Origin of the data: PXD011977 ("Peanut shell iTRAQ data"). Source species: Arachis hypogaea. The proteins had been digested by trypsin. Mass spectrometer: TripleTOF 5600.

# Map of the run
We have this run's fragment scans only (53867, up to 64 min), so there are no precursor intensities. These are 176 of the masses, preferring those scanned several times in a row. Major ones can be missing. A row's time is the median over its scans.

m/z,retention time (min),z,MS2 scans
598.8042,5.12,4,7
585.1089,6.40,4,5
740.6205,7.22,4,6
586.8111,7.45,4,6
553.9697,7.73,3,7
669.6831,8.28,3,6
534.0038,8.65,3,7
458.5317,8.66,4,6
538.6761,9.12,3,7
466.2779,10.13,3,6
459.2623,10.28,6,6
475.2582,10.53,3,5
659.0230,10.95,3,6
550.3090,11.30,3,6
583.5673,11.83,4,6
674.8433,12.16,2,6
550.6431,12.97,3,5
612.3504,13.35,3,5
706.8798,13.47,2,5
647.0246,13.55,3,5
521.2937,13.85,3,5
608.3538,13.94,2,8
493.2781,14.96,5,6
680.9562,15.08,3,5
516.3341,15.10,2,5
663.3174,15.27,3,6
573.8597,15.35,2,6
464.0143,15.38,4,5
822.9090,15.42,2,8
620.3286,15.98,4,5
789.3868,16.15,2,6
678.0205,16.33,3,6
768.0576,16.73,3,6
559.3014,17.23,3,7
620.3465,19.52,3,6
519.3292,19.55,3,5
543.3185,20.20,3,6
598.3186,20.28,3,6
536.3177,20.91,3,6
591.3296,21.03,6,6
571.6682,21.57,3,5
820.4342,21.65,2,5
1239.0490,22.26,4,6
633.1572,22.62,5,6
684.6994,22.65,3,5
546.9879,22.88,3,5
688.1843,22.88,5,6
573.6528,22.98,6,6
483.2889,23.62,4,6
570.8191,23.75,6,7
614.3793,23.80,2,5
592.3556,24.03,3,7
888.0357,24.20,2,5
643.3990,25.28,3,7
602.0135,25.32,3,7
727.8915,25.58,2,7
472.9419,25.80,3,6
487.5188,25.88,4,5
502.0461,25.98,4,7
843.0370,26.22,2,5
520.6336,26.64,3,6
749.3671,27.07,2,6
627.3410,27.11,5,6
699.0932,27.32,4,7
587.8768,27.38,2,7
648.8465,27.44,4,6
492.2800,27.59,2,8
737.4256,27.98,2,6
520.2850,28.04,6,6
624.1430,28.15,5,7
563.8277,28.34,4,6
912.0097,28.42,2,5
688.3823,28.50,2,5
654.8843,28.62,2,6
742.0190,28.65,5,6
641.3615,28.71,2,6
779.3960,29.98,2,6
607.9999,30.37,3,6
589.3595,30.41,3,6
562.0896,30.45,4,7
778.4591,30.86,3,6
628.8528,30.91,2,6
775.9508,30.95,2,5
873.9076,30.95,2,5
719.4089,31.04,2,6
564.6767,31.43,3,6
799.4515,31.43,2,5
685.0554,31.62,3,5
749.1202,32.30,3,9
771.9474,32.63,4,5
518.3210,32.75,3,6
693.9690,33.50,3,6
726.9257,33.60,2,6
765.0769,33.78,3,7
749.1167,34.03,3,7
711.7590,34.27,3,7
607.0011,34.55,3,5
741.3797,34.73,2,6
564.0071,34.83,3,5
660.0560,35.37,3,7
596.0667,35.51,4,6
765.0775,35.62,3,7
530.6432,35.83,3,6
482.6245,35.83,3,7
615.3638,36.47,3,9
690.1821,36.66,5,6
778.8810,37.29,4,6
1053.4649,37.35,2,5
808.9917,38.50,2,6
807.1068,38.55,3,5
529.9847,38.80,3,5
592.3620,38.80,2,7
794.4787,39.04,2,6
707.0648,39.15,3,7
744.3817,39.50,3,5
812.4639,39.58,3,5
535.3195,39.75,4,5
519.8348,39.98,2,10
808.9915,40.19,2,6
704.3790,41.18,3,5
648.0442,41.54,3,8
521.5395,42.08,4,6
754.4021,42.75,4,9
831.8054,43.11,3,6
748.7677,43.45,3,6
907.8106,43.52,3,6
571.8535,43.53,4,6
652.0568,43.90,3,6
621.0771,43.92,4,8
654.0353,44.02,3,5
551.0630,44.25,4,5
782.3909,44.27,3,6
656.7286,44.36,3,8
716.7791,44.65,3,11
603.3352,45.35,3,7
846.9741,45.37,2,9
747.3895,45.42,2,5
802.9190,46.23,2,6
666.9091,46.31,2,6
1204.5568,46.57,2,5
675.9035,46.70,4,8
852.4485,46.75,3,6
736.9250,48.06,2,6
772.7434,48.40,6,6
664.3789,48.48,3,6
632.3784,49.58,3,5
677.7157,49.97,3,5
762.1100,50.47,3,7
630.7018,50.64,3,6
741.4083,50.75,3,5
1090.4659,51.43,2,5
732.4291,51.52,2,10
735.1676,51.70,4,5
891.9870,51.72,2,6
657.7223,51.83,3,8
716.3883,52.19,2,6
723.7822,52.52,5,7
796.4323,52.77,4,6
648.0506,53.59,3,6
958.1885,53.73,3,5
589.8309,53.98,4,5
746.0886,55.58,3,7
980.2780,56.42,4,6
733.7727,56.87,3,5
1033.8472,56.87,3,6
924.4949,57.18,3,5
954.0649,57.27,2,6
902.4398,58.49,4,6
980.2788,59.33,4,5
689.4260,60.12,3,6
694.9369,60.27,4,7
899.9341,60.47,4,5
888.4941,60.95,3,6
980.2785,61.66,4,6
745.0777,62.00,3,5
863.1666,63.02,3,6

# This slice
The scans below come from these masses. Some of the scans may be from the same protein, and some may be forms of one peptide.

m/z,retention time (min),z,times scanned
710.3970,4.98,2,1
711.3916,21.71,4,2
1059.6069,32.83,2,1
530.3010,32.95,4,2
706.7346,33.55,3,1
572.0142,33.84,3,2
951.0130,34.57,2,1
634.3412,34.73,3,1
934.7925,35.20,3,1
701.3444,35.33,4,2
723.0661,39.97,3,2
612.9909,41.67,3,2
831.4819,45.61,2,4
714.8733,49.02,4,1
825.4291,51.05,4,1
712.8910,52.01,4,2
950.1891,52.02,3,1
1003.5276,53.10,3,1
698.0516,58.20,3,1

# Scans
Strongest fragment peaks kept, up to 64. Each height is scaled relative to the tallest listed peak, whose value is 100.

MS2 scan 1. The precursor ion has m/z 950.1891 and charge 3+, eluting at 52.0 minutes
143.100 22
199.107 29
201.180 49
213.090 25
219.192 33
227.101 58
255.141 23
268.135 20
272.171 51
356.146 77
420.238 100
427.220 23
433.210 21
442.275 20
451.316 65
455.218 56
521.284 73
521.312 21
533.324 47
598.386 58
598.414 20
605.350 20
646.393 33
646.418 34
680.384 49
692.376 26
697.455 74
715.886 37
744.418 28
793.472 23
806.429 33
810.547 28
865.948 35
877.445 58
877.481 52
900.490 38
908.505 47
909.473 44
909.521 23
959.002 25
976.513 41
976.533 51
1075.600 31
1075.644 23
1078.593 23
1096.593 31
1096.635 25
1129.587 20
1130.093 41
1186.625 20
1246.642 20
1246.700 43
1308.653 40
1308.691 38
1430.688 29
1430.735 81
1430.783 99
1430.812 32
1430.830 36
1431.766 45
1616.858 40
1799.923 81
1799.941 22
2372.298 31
Ions assigned:
420.238 → b1
433.210 → int. PSTF
451.316 → y1
521.312 → y6-NH3++
533.324 → b2
598.386 → y2
646.418 → b3
697.455 → y3
793.472 → b4
810.547 → y4
908.505 → b5
1078.593 → b7-H2O
1096.593 → b7
1308.653 → b9
Assignment: [iTRAQ8plex]-DILFDTSPDPSNPSTFIVFK[iTRAQ8plex] (prob. 0.99)
Source protein: alpha-glucosidase (Ahy_Scaffold6g107914, A0A444WNW7)

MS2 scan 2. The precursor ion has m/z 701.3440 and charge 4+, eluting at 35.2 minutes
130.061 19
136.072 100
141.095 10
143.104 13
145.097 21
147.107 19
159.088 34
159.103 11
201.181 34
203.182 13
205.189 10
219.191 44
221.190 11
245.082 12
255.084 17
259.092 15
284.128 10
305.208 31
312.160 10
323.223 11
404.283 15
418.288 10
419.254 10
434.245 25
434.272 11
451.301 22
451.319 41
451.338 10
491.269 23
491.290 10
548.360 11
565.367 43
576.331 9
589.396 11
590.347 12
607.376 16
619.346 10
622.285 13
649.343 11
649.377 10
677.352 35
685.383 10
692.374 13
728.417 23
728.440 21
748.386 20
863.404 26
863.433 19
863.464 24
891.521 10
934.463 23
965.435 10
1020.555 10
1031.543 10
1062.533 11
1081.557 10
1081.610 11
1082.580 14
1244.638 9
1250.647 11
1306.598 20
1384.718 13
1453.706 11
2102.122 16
Ions assigned:
451.319 → y1
491.269 → b2
565.367 → y2
677.352 → b3
728.417 → y3
748.386 → b4
863.433 → b5
934.463 → b6
1062.533 → b7
1306.598 → b9
Assignment: [iTRAQ8plex]-EGWADAQDEFVETEYYNK[iTRAQ8plex] (prob. 0.99)
Source protein: Uncharacterized protein (Ahy_Scaffold1g106951, A0A444WTN8)

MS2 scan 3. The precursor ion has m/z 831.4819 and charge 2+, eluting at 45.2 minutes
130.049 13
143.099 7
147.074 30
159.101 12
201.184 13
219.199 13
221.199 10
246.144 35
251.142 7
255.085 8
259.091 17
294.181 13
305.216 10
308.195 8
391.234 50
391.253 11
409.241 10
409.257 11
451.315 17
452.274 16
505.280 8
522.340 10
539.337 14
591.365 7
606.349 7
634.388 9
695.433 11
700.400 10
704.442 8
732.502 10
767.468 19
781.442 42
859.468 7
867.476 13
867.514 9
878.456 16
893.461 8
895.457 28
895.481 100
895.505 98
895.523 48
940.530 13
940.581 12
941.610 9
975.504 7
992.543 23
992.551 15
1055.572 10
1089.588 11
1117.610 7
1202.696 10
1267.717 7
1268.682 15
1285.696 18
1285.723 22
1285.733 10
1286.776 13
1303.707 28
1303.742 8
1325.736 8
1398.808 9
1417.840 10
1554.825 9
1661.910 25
Ions assigned:
130.049 → y1-NH3
147.074 → y1
246.144 → y2
308.195 → int. PPL
409.241 → int. PPLT
452.274 → b1
634.388 → b3-H2O
767.468 → y7
781.442 → b4
878.456 → b5-NH3
895.481 → b5
975.504 → b6-NH3
992.543 → b6
1089.588 → b7
1202.696 → b8
1285.696 → b9-H2O
1303.707 → b9
1398.808 → b10-H2O
Assignment: [iTRAQ8plex]-FSLENPPLTIVQ (prob. 0.99)
Source protein: isoamylase (Ahy_A07g033472, A0A445C9C7)

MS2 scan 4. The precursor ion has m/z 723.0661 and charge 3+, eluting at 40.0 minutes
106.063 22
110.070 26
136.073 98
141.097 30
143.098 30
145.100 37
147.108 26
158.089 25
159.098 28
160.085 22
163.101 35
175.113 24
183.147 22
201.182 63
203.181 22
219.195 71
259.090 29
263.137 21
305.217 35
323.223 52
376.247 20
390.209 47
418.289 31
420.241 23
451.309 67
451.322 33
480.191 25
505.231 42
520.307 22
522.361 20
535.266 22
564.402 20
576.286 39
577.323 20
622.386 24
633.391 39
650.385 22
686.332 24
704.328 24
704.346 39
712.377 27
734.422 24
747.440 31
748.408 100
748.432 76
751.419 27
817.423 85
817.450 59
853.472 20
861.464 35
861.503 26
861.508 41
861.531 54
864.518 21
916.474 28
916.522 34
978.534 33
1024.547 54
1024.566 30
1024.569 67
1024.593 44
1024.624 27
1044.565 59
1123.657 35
Ions assigned:
136.073 → imm. Y
390.209 → y4
505.231 → y5
520.307 → b2
633.391 → b3
686.332 → y7-H2O
704.328 → y7
748.408 → b4
817.423 → y8
861.503 → b5
916.474 → y9
1024.566 → b6
Assignment: [iTRAQ8plex]-SQIDIYVQVLQADGGTR (prob. 0.99)
Source protein: Uncharacterized protein (Ahy_B06g081403, A0A444YL17)

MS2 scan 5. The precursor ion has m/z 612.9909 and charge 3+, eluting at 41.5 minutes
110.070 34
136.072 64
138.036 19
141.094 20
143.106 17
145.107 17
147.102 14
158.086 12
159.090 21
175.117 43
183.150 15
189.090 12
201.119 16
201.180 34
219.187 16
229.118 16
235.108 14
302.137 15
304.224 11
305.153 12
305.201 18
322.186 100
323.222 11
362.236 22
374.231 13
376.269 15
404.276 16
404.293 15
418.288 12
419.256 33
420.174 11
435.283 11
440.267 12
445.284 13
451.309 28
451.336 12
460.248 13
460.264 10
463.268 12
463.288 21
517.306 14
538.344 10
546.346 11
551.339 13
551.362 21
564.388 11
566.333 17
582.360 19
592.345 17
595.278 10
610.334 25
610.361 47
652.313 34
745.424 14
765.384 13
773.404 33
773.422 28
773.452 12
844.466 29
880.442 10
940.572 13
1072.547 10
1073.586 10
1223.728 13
Ions assigned:
175.117 → y1
322.186 → y2
362.236 → b1
435.283 → a2
463.288 → b2
582.360 → a3
592.345 → b3-H2O
595.278 → y5
610.361 → b3
652.313 → y6
745.424 → a4
765.384 → y7
773.422 → b4
844.466 → b5
1072.547 → b7
Assignment: [iTRAQ8plex]-GTFYALDLGGTN[Deamidated]FR (prob. 0.98)
Source protein: Phosphotransferase (Ahy_B05g074721, A0A444YZK1)

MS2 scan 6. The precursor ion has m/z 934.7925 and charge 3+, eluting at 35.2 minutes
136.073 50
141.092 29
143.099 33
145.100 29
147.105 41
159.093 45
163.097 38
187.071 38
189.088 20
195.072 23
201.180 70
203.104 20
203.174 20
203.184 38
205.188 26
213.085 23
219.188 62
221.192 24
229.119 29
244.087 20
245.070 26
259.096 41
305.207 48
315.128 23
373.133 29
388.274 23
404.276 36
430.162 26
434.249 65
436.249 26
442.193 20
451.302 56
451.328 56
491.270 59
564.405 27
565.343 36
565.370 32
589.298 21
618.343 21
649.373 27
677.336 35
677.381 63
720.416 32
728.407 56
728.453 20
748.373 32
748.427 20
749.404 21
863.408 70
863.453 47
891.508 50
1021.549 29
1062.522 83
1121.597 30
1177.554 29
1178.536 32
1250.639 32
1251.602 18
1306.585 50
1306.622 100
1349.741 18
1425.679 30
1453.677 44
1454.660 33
The same neutral mass as scan 2, at another charge and at about the same time. The peaks in common include scan 2's b2, b7, b9, y1 and y2.
Ions assigned:
159.093 → imm. W
430.162 → int. DAQD
434.249 → b1
451.328 → y1
491.270 → b2
565.370 → y2
649.373 → a3
863.408 → b5
891.508 → y4
1062.522 → b7
1121.597 → y6
1177.554 → b8
1250.639 → y7
1306.585 → b9
1425.679 → a10
1453.677 → b10
Assignment: [iTRAQ8plex]-EGWADAQDEFVETEYYNK[iTRAQ8plex] (prob. 0.99)
Source protein: Uncharacterized protein (Ahy_Scaffold1g106951, A0A444WTN8)

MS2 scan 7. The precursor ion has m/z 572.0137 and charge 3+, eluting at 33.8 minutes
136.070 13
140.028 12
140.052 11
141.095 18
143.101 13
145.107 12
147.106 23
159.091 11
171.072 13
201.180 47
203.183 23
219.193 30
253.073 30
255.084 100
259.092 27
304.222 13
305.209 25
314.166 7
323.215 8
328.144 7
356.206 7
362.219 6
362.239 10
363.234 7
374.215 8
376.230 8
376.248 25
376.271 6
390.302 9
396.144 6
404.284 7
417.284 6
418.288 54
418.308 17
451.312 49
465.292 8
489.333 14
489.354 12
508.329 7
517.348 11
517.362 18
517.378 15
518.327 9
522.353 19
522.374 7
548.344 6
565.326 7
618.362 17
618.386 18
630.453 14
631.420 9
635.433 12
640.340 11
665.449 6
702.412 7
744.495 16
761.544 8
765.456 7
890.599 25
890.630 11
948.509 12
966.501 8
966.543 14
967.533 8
Ions assigned:
305.209 → intact tag
376.248 → b1
418.288 → y5++
451.312 → y1
489.333 → b2
522.353 → y2
618.386 → b3
635.433 → y3
765.456 → b4
948.509 → b6-H2O
966.501 → b6
Assignment: [iTRAQ8plex]-AIEFNSILAK[iTRAQ8plex] (prob. 0.99)
Source protein: AP-1 complex subunit gamma (Ahy_B05g078275, A0A444Z6Q3)

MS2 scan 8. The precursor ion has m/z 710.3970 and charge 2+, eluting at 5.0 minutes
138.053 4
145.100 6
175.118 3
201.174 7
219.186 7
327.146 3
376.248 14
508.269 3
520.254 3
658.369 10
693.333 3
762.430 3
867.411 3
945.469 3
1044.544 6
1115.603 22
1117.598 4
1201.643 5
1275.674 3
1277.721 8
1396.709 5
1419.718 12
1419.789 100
Ions assigned:
175.118 → y1
376.248 → b1
658.369 → y6
762.430 → b5
945.469 → y9
1044.544 → y10
1117.598 → b9
1419.789 → precursor
Assignment: [iTRAQ8plex]-AVTADGQAVQR (prob. 0.99)
Source protein: AP-1 complex subunit gamma (Ahy_B05g078275, A0A444Z6Q3)

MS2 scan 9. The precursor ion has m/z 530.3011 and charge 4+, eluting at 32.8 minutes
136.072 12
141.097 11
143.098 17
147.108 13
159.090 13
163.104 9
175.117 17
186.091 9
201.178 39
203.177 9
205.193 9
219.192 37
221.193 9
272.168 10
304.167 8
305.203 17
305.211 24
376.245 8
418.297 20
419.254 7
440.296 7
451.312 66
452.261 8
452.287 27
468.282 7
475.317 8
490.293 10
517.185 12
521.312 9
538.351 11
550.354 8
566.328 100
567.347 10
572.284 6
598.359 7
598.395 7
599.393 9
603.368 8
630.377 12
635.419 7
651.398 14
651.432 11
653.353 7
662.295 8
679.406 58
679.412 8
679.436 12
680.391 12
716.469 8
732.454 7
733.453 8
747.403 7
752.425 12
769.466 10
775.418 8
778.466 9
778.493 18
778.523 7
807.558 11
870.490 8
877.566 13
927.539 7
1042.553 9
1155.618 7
Ions assigned:
305.211 → intact tag
451.312 → y1
452.287 → b1
566.328 → b2
598.395 → y2
679.406 → b3
752.425 → y4-NH3
778.466 → b4
870.490 → y5
1042.553 → y7
Assignment: [iTRAQ8plex]-FNLVVAQDGTGNFK[iTRAQ8plex] (prob. 0.99)
Source protein: Pectinesterase (Ahy_B06g080590, A0A444YIK7)

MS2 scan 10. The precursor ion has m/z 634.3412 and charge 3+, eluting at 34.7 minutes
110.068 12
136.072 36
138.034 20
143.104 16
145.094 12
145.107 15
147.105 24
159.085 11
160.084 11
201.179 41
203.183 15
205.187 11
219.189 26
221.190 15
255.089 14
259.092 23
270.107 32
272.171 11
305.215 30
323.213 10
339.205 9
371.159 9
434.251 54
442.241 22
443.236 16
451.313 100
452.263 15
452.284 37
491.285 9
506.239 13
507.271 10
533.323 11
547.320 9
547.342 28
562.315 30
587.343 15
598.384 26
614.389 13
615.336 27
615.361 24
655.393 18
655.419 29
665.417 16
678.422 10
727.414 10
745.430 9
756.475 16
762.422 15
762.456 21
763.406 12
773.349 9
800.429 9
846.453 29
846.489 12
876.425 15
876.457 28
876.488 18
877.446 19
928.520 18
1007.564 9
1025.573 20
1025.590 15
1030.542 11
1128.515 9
Ions assigned:
305.215 → intact tag
371.159 → int. PGDT
451.313 → y1
452.284 → b1
587.343 → a2
598.384 → y2
615.336 → b2
655.419 → y3
756.475 → y4
762.422 → b3
876.457 → b4
928.520 → y6
1007.564 → y7-H2O
1025.573 → y7
1030.542 → b6
1128.515 → b7-NH3
Assignment: [iTRAQ8plex]-FYFNPGDTGFK[iTRAQ8plex] (prob. 0.99)
Source protein: N-carbamoylputrescine amidase (Ahy_B02g060947, A0A445AJN7)

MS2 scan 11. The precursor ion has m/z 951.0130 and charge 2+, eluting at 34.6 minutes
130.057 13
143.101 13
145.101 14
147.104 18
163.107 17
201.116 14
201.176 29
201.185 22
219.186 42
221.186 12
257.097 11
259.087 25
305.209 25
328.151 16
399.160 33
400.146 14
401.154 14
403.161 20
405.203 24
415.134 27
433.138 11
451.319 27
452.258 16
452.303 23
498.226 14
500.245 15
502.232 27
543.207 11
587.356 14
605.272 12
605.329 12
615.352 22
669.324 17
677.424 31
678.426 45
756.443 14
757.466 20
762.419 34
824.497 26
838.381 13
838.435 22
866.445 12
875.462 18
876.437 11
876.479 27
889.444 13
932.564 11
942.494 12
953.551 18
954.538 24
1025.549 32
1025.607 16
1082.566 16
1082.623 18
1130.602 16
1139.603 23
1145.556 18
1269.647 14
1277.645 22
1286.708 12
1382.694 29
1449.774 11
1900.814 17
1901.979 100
Ions assigned:
451.319 → y1
587.356 → a2
615.352 → b2
756.443 → y4
762.419 → b3
942.494 → precursor-NH3++
1025.549 → y7
1139.603 → y8
1145.556 → b7
1269.647 → y9-NH3
Assignment: [iTRAQ8plex]-FYFNPGDTGFK[iTRAQ8plex] (prob. 0.99)
Source protein: N-carbamoylputrescine amidase (Ahy_B02g060947, A0A445AJN7)

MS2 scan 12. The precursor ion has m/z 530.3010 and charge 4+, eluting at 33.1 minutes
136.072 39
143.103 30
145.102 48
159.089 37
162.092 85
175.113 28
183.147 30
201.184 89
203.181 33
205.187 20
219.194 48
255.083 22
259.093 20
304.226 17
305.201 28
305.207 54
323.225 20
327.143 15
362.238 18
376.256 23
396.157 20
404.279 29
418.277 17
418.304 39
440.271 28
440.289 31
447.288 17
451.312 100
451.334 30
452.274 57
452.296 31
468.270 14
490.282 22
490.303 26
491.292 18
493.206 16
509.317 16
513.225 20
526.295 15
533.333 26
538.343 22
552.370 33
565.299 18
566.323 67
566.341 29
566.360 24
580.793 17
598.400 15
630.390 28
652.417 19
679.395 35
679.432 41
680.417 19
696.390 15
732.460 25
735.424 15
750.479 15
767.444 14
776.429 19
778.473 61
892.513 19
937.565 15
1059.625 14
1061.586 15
Same precursor as scan 9 and at about the same time. Shared peaks include that scan's b2, b3, b4 and y1.
Ions assigned:
305.207 → intact tag
451.312 → y1
452.274 → b1
566.323 → b2
679.395 → b3
778.473 → b4
1059.625 → b7-NH3
Assignment: [iTRAQ8plex]-FNLVVAQDGTGNFK[iTRAQ8plex] (prob. 0.90)
Source protein: Pectinesterase (Ahy_B06g080590, A0A444YIK7)

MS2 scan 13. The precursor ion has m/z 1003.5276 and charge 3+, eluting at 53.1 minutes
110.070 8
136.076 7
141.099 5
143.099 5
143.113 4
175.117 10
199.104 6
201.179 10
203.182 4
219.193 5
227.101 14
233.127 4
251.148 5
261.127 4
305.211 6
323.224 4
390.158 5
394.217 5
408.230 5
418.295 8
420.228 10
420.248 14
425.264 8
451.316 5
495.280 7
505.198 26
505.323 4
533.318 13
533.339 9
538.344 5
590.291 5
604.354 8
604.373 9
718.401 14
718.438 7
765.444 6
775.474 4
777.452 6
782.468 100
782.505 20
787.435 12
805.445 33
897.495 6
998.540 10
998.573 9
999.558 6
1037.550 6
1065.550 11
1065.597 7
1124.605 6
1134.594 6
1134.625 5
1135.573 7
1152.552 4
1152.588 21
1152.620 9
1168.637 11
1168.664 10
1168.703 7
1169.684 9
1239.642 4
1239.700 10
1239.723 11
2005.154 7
Ions assigned:
110.070 → imm. H
136.076 → imm. Y
175.117 → y1
227.101 → int. PE
251.148 → int. LH
305.211 → intact tag
408.230 → y3-NH3
420.248 → b1
425.264 → y3
505.323 → a2
533.318 → b2
538.344 → y4
604.354 → b3
718.401 → b4
765.444 → y6-NH3
782.468 → y6
787.435 → b5-H2O
805.445 → b5
897.495 → y7
998.540 → y8
1037.550 → a7
1065.550 → b7
1134.594 → b8-H2O
1135.573 → b8-NH3
1152.588 → b8
1168.637 → y10
1239.700 → y11
Assignment: [iTRAQ8plex]-DLANSPYSPEYDIAGITDPFLHIR (prob. 0.99)
Source protein: AP-1 complex subunit gamma (Ahy_B05g078275, A0A444Z6Q3)

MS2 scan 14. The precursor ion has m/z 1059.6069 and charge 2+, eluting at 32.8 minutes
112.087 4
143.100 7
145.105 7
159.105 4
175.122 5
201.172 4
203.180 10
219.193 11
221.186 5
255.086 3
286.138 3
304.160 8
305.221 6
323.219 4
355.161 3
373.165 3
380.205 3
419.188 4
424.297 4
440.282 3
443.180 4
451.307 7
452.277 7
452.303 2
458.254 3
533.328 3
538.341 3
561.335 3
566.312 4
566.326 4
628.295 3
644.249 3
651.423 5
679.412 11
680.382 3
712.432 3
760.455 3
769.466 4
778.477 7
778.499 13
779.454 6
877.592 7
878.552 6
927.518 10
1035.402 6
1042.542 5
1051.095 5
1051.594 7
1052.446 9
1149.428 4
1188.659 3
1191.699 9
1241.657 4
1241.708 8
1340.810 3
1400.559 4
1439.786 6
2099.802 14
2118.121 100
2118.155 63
The same neutral mass as scan 9, in a different charge state and at about the same time. Shared peaks include that scan's b1, b2, b3, b4 and y7.
Ions assigned:
452.277 → b1
566.326 → b2
651.423 → a3
679.412 → b3
712.432 → y3
760.455 → b4-H2O
769.466 → y4
778.477 → b4
927.518 → y6
1042.542 → y7
1051.095 → precursor-NH3++
1051.594 → precursor-NH3++ iso1
1241.657 → y9
1439.786 → y11
Assignment: [iTRAQ8plex]-FNLVVAQDGTGNFK[iTRAQ8plex] (prob. 0.99)
Source protein: Pectinesterase (Ahy_B06g080590, A0A444YIK7)

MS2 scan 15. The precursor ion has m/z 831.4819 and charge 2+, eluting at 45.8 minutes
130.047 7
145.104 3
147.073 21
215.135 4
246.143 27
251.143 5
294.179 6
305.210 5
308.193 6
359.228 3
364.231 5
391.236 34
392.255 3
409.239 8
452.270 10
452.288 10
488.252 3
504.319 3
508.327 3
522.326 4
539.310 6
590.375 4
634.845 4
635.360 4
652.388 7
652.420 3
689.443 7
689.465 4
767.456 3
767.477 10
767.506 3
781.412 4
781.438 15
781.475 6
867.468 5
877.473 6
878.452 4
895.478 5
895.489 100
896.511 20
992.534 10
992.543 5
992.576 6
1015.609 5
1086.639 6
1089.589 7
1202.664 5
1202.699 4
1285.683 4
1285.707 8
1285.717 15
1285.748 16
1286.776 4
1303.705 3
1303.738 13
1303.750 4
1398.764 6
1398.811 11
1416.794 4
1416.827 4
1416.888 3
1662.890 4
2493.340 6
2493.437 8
Same precursor as scan 3. Shared peaks include scan 3's b4, b5, b6, b7, b9, y2 and y7.
Ions assigned:
246.143 → y2
305.210 → intact tag
308.193 → int. PPL
359.228 → y3
409.239 → int. PPLT
452.288 → b1
522.326 → int. PPLTI
539.310 → b2
652.388 → b3
767.477 → y7
781.438 → b4
877.473 → b5-H2O
878.452 → b5-NH3
895.478 → b5
992.534 → b6
992.543 → y9-H2O
1089.589 → b7
1202.664 → b8
1285.707 → b9-H2O
1303.705 → b9
1398.811 → b10-H2O
1416.794 → b10
Assignment: [iTRAQ8plex]-FSLENPPLTIVQ (prob. 0.99)
Source protein: isoamylase (Ahy_A07g033472, A0A445C9C7)

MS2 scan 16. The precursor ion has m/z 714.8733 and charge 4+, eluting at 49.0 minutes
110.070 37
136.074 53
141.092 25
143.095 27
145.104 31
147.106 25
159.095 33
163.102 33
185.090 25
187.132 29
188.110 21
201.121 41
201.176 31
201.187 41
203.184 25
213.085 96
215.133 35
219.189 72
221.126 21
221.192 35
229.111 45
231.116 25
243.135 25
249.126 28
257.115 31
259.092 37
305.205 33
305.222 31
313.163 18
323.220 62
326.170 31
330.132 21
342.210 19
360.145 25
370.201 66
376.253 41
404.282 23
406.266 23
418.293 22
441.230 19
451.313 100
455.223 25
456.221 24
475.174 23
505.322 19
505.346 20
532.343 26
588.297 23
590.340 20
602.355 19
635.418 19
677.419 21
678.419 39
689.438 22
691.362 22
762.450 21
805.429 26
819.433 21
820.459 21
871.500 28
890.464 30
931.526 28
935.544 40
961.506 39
Ions assigned:
376.253 → b1
451.313 → y1
691.362 → b4
819.433 → b6
890.464 → b7
961.506 → b8
Assignment: [iTRAQ8plex]-ANSNAGAAPMMDLLDGFGPSPSK[iTRAQ8plex] (prob. 0.90)
Source protein: AP-1 complex subunit gamma (Ahy_B05g078275, A0A444Z6Q3)

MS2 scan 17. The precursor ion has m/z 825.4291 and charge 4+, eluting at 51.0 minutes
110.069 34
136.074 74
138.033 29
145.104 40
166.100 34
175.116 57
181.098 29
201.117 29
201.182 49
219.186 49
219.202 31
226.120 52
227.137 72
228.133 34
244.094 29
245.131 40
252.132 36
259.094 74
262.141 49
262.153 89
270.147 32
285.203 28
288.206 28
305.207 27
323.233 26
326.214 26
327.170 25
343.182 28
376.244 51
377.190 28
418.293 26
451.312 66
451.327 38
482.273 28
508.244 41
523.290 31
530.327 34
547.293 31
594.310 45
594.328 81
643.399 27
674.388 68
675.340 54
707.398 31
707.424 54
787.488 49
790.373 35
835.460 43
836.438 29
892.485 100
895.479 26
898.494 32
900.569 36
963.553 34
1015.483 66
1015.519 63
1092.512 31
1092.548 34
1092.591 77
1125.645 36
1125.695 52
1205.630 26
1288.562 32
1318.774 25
Ions assigned:
136.074 → imm. Y
175.116 → y1
262.153 → y2
376.244 → b1
508.244 → y9++
523.290 → b2
530.327 → b3-CH4SO
547.293 → y5
594.328 → b3
675.340 → y6
707.398 → b4
790.373 → y7
835.460 → b5
892.485 → b6
1015.483 → y9
1092.548 → b8
1205.630 → b9
1288.562 → y12
Assignment: [iTRAQ8plex]-AM[Oxidation]ALQGAEILFYPTAIGSEPQDQGLDSR (prob. 0.99)
Source protein: N-carbamoylputrescine amidase (Ahy_B02g060947, A0A445AJN7)

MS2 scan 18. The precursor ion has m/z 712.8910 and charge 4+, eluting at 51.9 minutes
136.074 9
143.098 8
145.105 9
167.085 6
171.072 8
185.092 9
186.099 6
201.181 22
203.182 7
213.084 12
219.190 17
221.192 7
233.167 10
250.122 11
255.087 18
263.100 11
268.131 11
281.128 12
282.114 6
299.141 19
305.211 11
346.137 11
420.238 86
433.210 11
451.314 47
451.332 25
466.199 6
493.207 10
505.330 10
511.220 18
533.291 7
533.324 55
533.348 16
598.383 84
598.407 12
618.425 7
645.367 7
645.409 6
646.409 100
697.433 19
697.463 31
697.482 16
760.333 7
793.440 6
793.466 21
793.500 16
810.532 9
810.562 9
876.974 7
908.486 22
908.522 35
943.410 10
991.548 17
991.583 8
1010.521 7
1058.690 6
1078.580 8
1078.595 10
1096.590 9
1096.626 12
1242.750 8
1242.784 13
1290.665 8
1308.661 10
Same neutral mass as scan 1, in a different charge state and at about the same time. Recurring here: scan 1's b4, b5, b7, b9, y1, y2, y3 and y4.
Ions assigned:
185.092 → int. SP
213.084 → int. PD
263.100 → int. FD
305.211 → intact tag
420.238 → b1
433.210 → int. PSTF
451.314 → y1
505.330 → a2
533.324 → b2
598.383 → y2
646.409 → b3
697.463 → y3
793.466 → b4
793.500 → y4-NH3
810.532 → y4
876.974 → y13++
908.486 → b5
991.548 → b6-H2O
1078.580 → b7-H2O
1096.590 → b7
1242.750 → y8
1290.665 → b9-H2O
1308.661 → b9
Assignment: [iTRAQ8plex]-DILFDTSPDPSNPSTFIVFK[iTRAQ8plex] (prob. 0.99)
Source protein: alpha-glucosidase (Ahy_Scaffold6g107914, A0A444WNW7)

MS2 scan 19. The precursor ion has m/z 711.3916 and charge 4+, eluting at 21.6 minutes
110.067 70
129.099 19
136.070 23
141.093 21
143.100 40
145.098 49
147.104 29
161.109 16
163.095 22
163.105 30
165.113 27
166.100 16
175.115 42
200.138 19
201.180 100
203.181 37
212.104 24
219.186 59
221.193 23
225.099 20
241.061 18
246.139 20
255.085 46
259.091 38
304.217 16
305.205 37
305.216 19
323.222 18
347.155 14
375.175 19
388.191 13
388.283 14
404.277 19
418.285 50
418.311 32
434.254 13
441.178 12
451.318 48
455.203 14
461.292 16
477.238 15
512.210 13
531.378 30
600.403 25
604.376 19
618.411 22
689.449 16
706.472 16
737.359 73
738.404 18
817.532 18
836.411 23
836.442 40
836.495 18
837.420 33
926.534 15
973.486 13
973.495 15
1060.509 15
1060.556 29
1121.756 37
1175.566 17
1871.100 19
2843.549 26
Ions assigned:
175.115 → y1
531.378 → b2
600.403 → b3-H2O
618.411 → b3
689.449 → b4
737.359 → y6
836.411 → y7
926.534 → b12-H2O++
973.486 → y8
1060.509 → y9
1121.756 → b5
1175.566 → y10
Assignment: [iTRAQ8plex]-LLSAK[iTRAQ8plex]PNYATDSHVNFATER (prob. 0.99)
Source protein: Beta-glucosidase (Ahy_B10g105922, A0A444X9J0)

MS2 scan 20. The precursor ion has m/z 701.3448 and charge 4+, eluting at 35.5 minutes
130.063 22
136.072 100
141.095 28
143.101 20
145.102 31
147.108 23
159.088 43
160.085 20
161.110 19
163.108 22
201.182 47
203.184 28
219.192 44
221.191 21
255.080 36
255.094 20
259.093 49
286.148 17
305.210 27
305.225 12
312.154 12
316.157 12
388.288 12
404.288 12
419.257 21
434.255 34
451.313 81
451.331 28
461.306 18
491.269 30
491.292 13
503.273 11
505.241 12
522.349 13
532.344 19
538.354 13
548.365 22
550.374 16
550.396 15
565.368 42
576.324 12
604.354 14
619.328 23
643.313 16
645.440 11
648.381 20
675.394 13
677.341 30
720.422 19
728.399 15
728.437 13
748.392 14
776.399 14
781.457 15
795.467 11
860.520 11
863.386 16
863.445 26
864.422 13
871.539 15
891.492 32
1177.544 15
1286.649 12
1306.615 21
Same precursor as scan 2 and at about the same time. Recurring here: scan 2's b2, b4, y1 and y2.
Ions assigned:
434.255 → b1
451.313 → y1
491.269 → b2
565.368 → y2
728.437 → y3
748.392 → b4
891.492 → y4
1177.544 → b8
Assignment: [iTRAQ8plex]-EGWADAQDEFVETEYYNK[iTRAQ8plex] (prob. 0.90)
Source protein: Uncharacterized protein (Ahy_Scaffold1g106951, A0A444WTN8)

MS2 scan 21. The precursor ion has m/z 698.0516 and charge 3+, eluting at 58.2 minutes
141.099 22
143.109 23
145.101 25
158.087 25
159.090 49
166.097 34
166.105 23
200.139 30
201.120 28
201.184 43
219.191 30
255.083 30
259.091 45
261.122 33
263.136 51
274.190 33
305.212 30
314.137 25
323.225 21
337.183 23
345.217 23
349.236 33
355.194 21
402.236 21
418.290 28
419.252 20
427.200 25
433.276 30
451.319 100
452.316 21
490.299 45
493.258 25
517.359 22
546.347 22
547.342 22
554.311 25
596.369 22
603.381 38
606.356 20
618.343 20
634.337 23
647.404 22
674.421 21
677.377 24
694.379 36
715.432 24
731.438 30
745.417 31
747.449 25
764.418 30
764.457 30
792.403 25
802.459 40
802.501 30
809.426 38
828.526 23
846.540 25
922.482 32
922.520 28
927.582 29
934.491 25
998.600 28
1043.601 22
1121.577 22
Ions assigned:
159.090 → imm. W
305.212 → intact tag
337.183 → y6++
419.252 → b1
490.299 → b2
603.381 → b3
674.421 → b4
802.459 → b5
934.491 → y8
Assignment: [iTRAQ8plex]-NALAQVAWNFVNDGLR (prob. 0.90)
Source protein: B-like cyclin (Ahy_A04g020309, A0A445DHE7)

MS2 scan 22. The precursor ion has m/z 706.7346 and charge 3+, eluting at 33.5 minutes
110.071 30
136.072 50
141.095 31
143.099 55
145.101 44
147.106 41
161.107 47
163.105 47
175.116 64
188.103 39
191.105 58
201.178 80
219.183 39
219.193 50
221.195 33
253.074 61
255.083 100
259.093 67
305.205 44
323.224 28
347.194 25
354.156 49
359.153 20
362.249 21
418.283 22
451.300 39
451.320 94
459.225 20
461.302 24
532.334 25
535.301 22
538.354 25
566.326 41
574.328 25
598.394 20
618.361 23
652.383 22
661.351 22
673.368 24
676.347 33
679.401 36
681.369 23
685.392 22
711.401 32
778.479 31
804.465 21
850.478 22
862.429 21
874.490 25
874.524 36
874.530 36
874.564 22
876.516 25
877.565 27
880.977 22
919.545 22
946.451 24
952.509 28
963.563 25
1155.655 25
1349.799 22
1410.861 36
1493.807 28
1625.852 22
Same neutral mass as scan 9, in a different charge state. Shared peaks include that scan's b2, b4, y1 and y2.
Ions assigned:
451.320 → y1
566.326 → b2
598.394 → y2
778.479 → b4
Assignment: [iTRAQ8plex]-FNLVVAQDGTGNFK[iTRAQ8plex] (prob. 0.90)
Source protein: Pectinesterase (Ahy_B06g080590, A0A444YIK7)

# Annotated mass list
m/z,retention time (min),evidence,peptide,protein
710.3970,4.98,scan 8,[iTRAQ8plex]-AVTADGQAVQR,AP-1 complex subunit gamma (A0A444Z6Q3)
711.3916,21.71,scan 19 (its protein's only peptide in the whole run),[iTRAQ8plex]-LLSAK[iTRAQ8plex]PNYATDSHVNFATER,Beta-glucosidase (A0A444X9J0) (rests on one peptide)
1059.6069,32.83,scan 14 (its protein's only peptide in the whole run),[iTRAQ8plex]-FNLVVAQDGTGNFK[iTRAQ8plex],Pectinesterase (A0A444YIK7) (rests on one peptide)
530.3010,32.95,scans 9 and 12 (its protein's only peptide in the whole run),[iTRAQ8plex]-FNLVVAQDGTGNFK[iTRAQ8plex],Pectinesterase (A0A444YIK7) (rests on one peptide)
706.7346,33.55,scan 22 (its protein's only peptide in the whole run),[iTRAQ8plex]-FNLVVAQDGTGNFK[iTRAQ8plex],Pectinesterase (A0A444YIK7) (rests on one peptide)
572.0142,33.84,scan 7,[iTRAQ8plex]-AIEFNSILAK[iTRAQ8plex],AP-1 complex subunit gamma (A0A444Z6Q3)
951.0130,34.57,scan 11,[iTRAQ8plex]-FYFNPGDTGFK[iTRAQ8plex],N-carbamoylputrescine amidase (A0A445AJN7)
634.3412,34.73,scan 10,[iTRAQ8plex]-FYFNPGDTGFK[iTRAQ8plex],N-carbamoylputrescine amidase (A0A445AJN7)
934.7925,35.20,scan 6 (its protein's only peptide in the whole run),[iTRAQ8plex]-EGWADAQDEFVETEYYNK[iTRAQ8plex],Uncharacterized protein (A0A444WTN8) (rests on one peptide)
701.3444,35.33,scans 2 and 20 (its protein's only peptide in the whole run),[iTRAQ8plex]-EGWADAQDEFVETEYYNK[iTRAQ8plex],Uncharacterized protein (A0A444WTN8) (rests on one peptide)
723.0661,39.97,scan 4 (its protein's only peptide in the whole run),[iTRAQ8plex]-SQIDIYVQVLQADGGTR,Uncharacterized protein (A0A444YL17) (rests on one peptide)
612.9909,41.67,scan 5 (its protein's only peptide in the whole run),[iTRAQ8plex]-GTFYALDLGGTN[Deamidated]FR,Phosphotransferase (A0A444YZK1) (rests on one peptide)
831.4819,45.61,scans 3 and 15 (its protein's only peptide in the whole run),[iTRAQ8plex]-FSLENPPLTIVQ,isoamylase (A0A445C9C7) (rests on one peptide)
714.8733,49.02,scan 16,[iTRAQ8plex]-ANSNAGAAPMMDLLDGFGPSPSK[iTRAQ8plex],AP-1 complex subunit gamma (A0A444Z6Q3)
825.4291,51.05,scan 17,[iTRAQ8plex]-AM[Oxidation]ALQGAEILFYPTAIGSEPQDQGLDSR,N-carbamoylputrescine amidase (A0A445AJN7)
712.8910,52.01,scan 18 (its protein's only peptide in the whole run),[iTRAQ8plex]-DILFDTSPDPSNPSTFIVFK[iTRAQ8plex],alpha-glucosidase (A0A444WNW7) (rests on one peptide)
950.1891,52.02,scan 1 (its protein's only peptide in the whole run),[iTRAQ8plex]-DILFDTSPDPSNPSTFIVFK[iTRAQ8plex],alpha-glucosidase (A0A444WNW7) (rests on one peptide)
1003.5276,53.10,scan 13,[iTRAQ8plex]-DLANSPYSPEYDIAGITDPFLHIR,AP-1 complex subunit gamma (A0A444Z6Q3)
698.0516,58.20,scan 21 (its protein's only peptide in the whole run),[iTRAQ8plex]-NALAQVAWNFVNDGLR,B-like cyclin (A0A445DHE7) (rests on one peptide)

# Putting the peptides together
- Scans 7, 8, 13 and 16: 4 peptides of AP-1 complex subunit gamma (Ahy_B05g078275, A0A444Z6Q3). These scans cover residues 229-252, 339-349, 569-578 and 726-748 of its 873 residues.
- Scans 10, 11 and 17: 2 peptides of N-carbamoylputrescine amidase (Ahy_B02g060947, A0A445AJN7). These scans cover residues 146-156 and 199-226 of its 882 residues.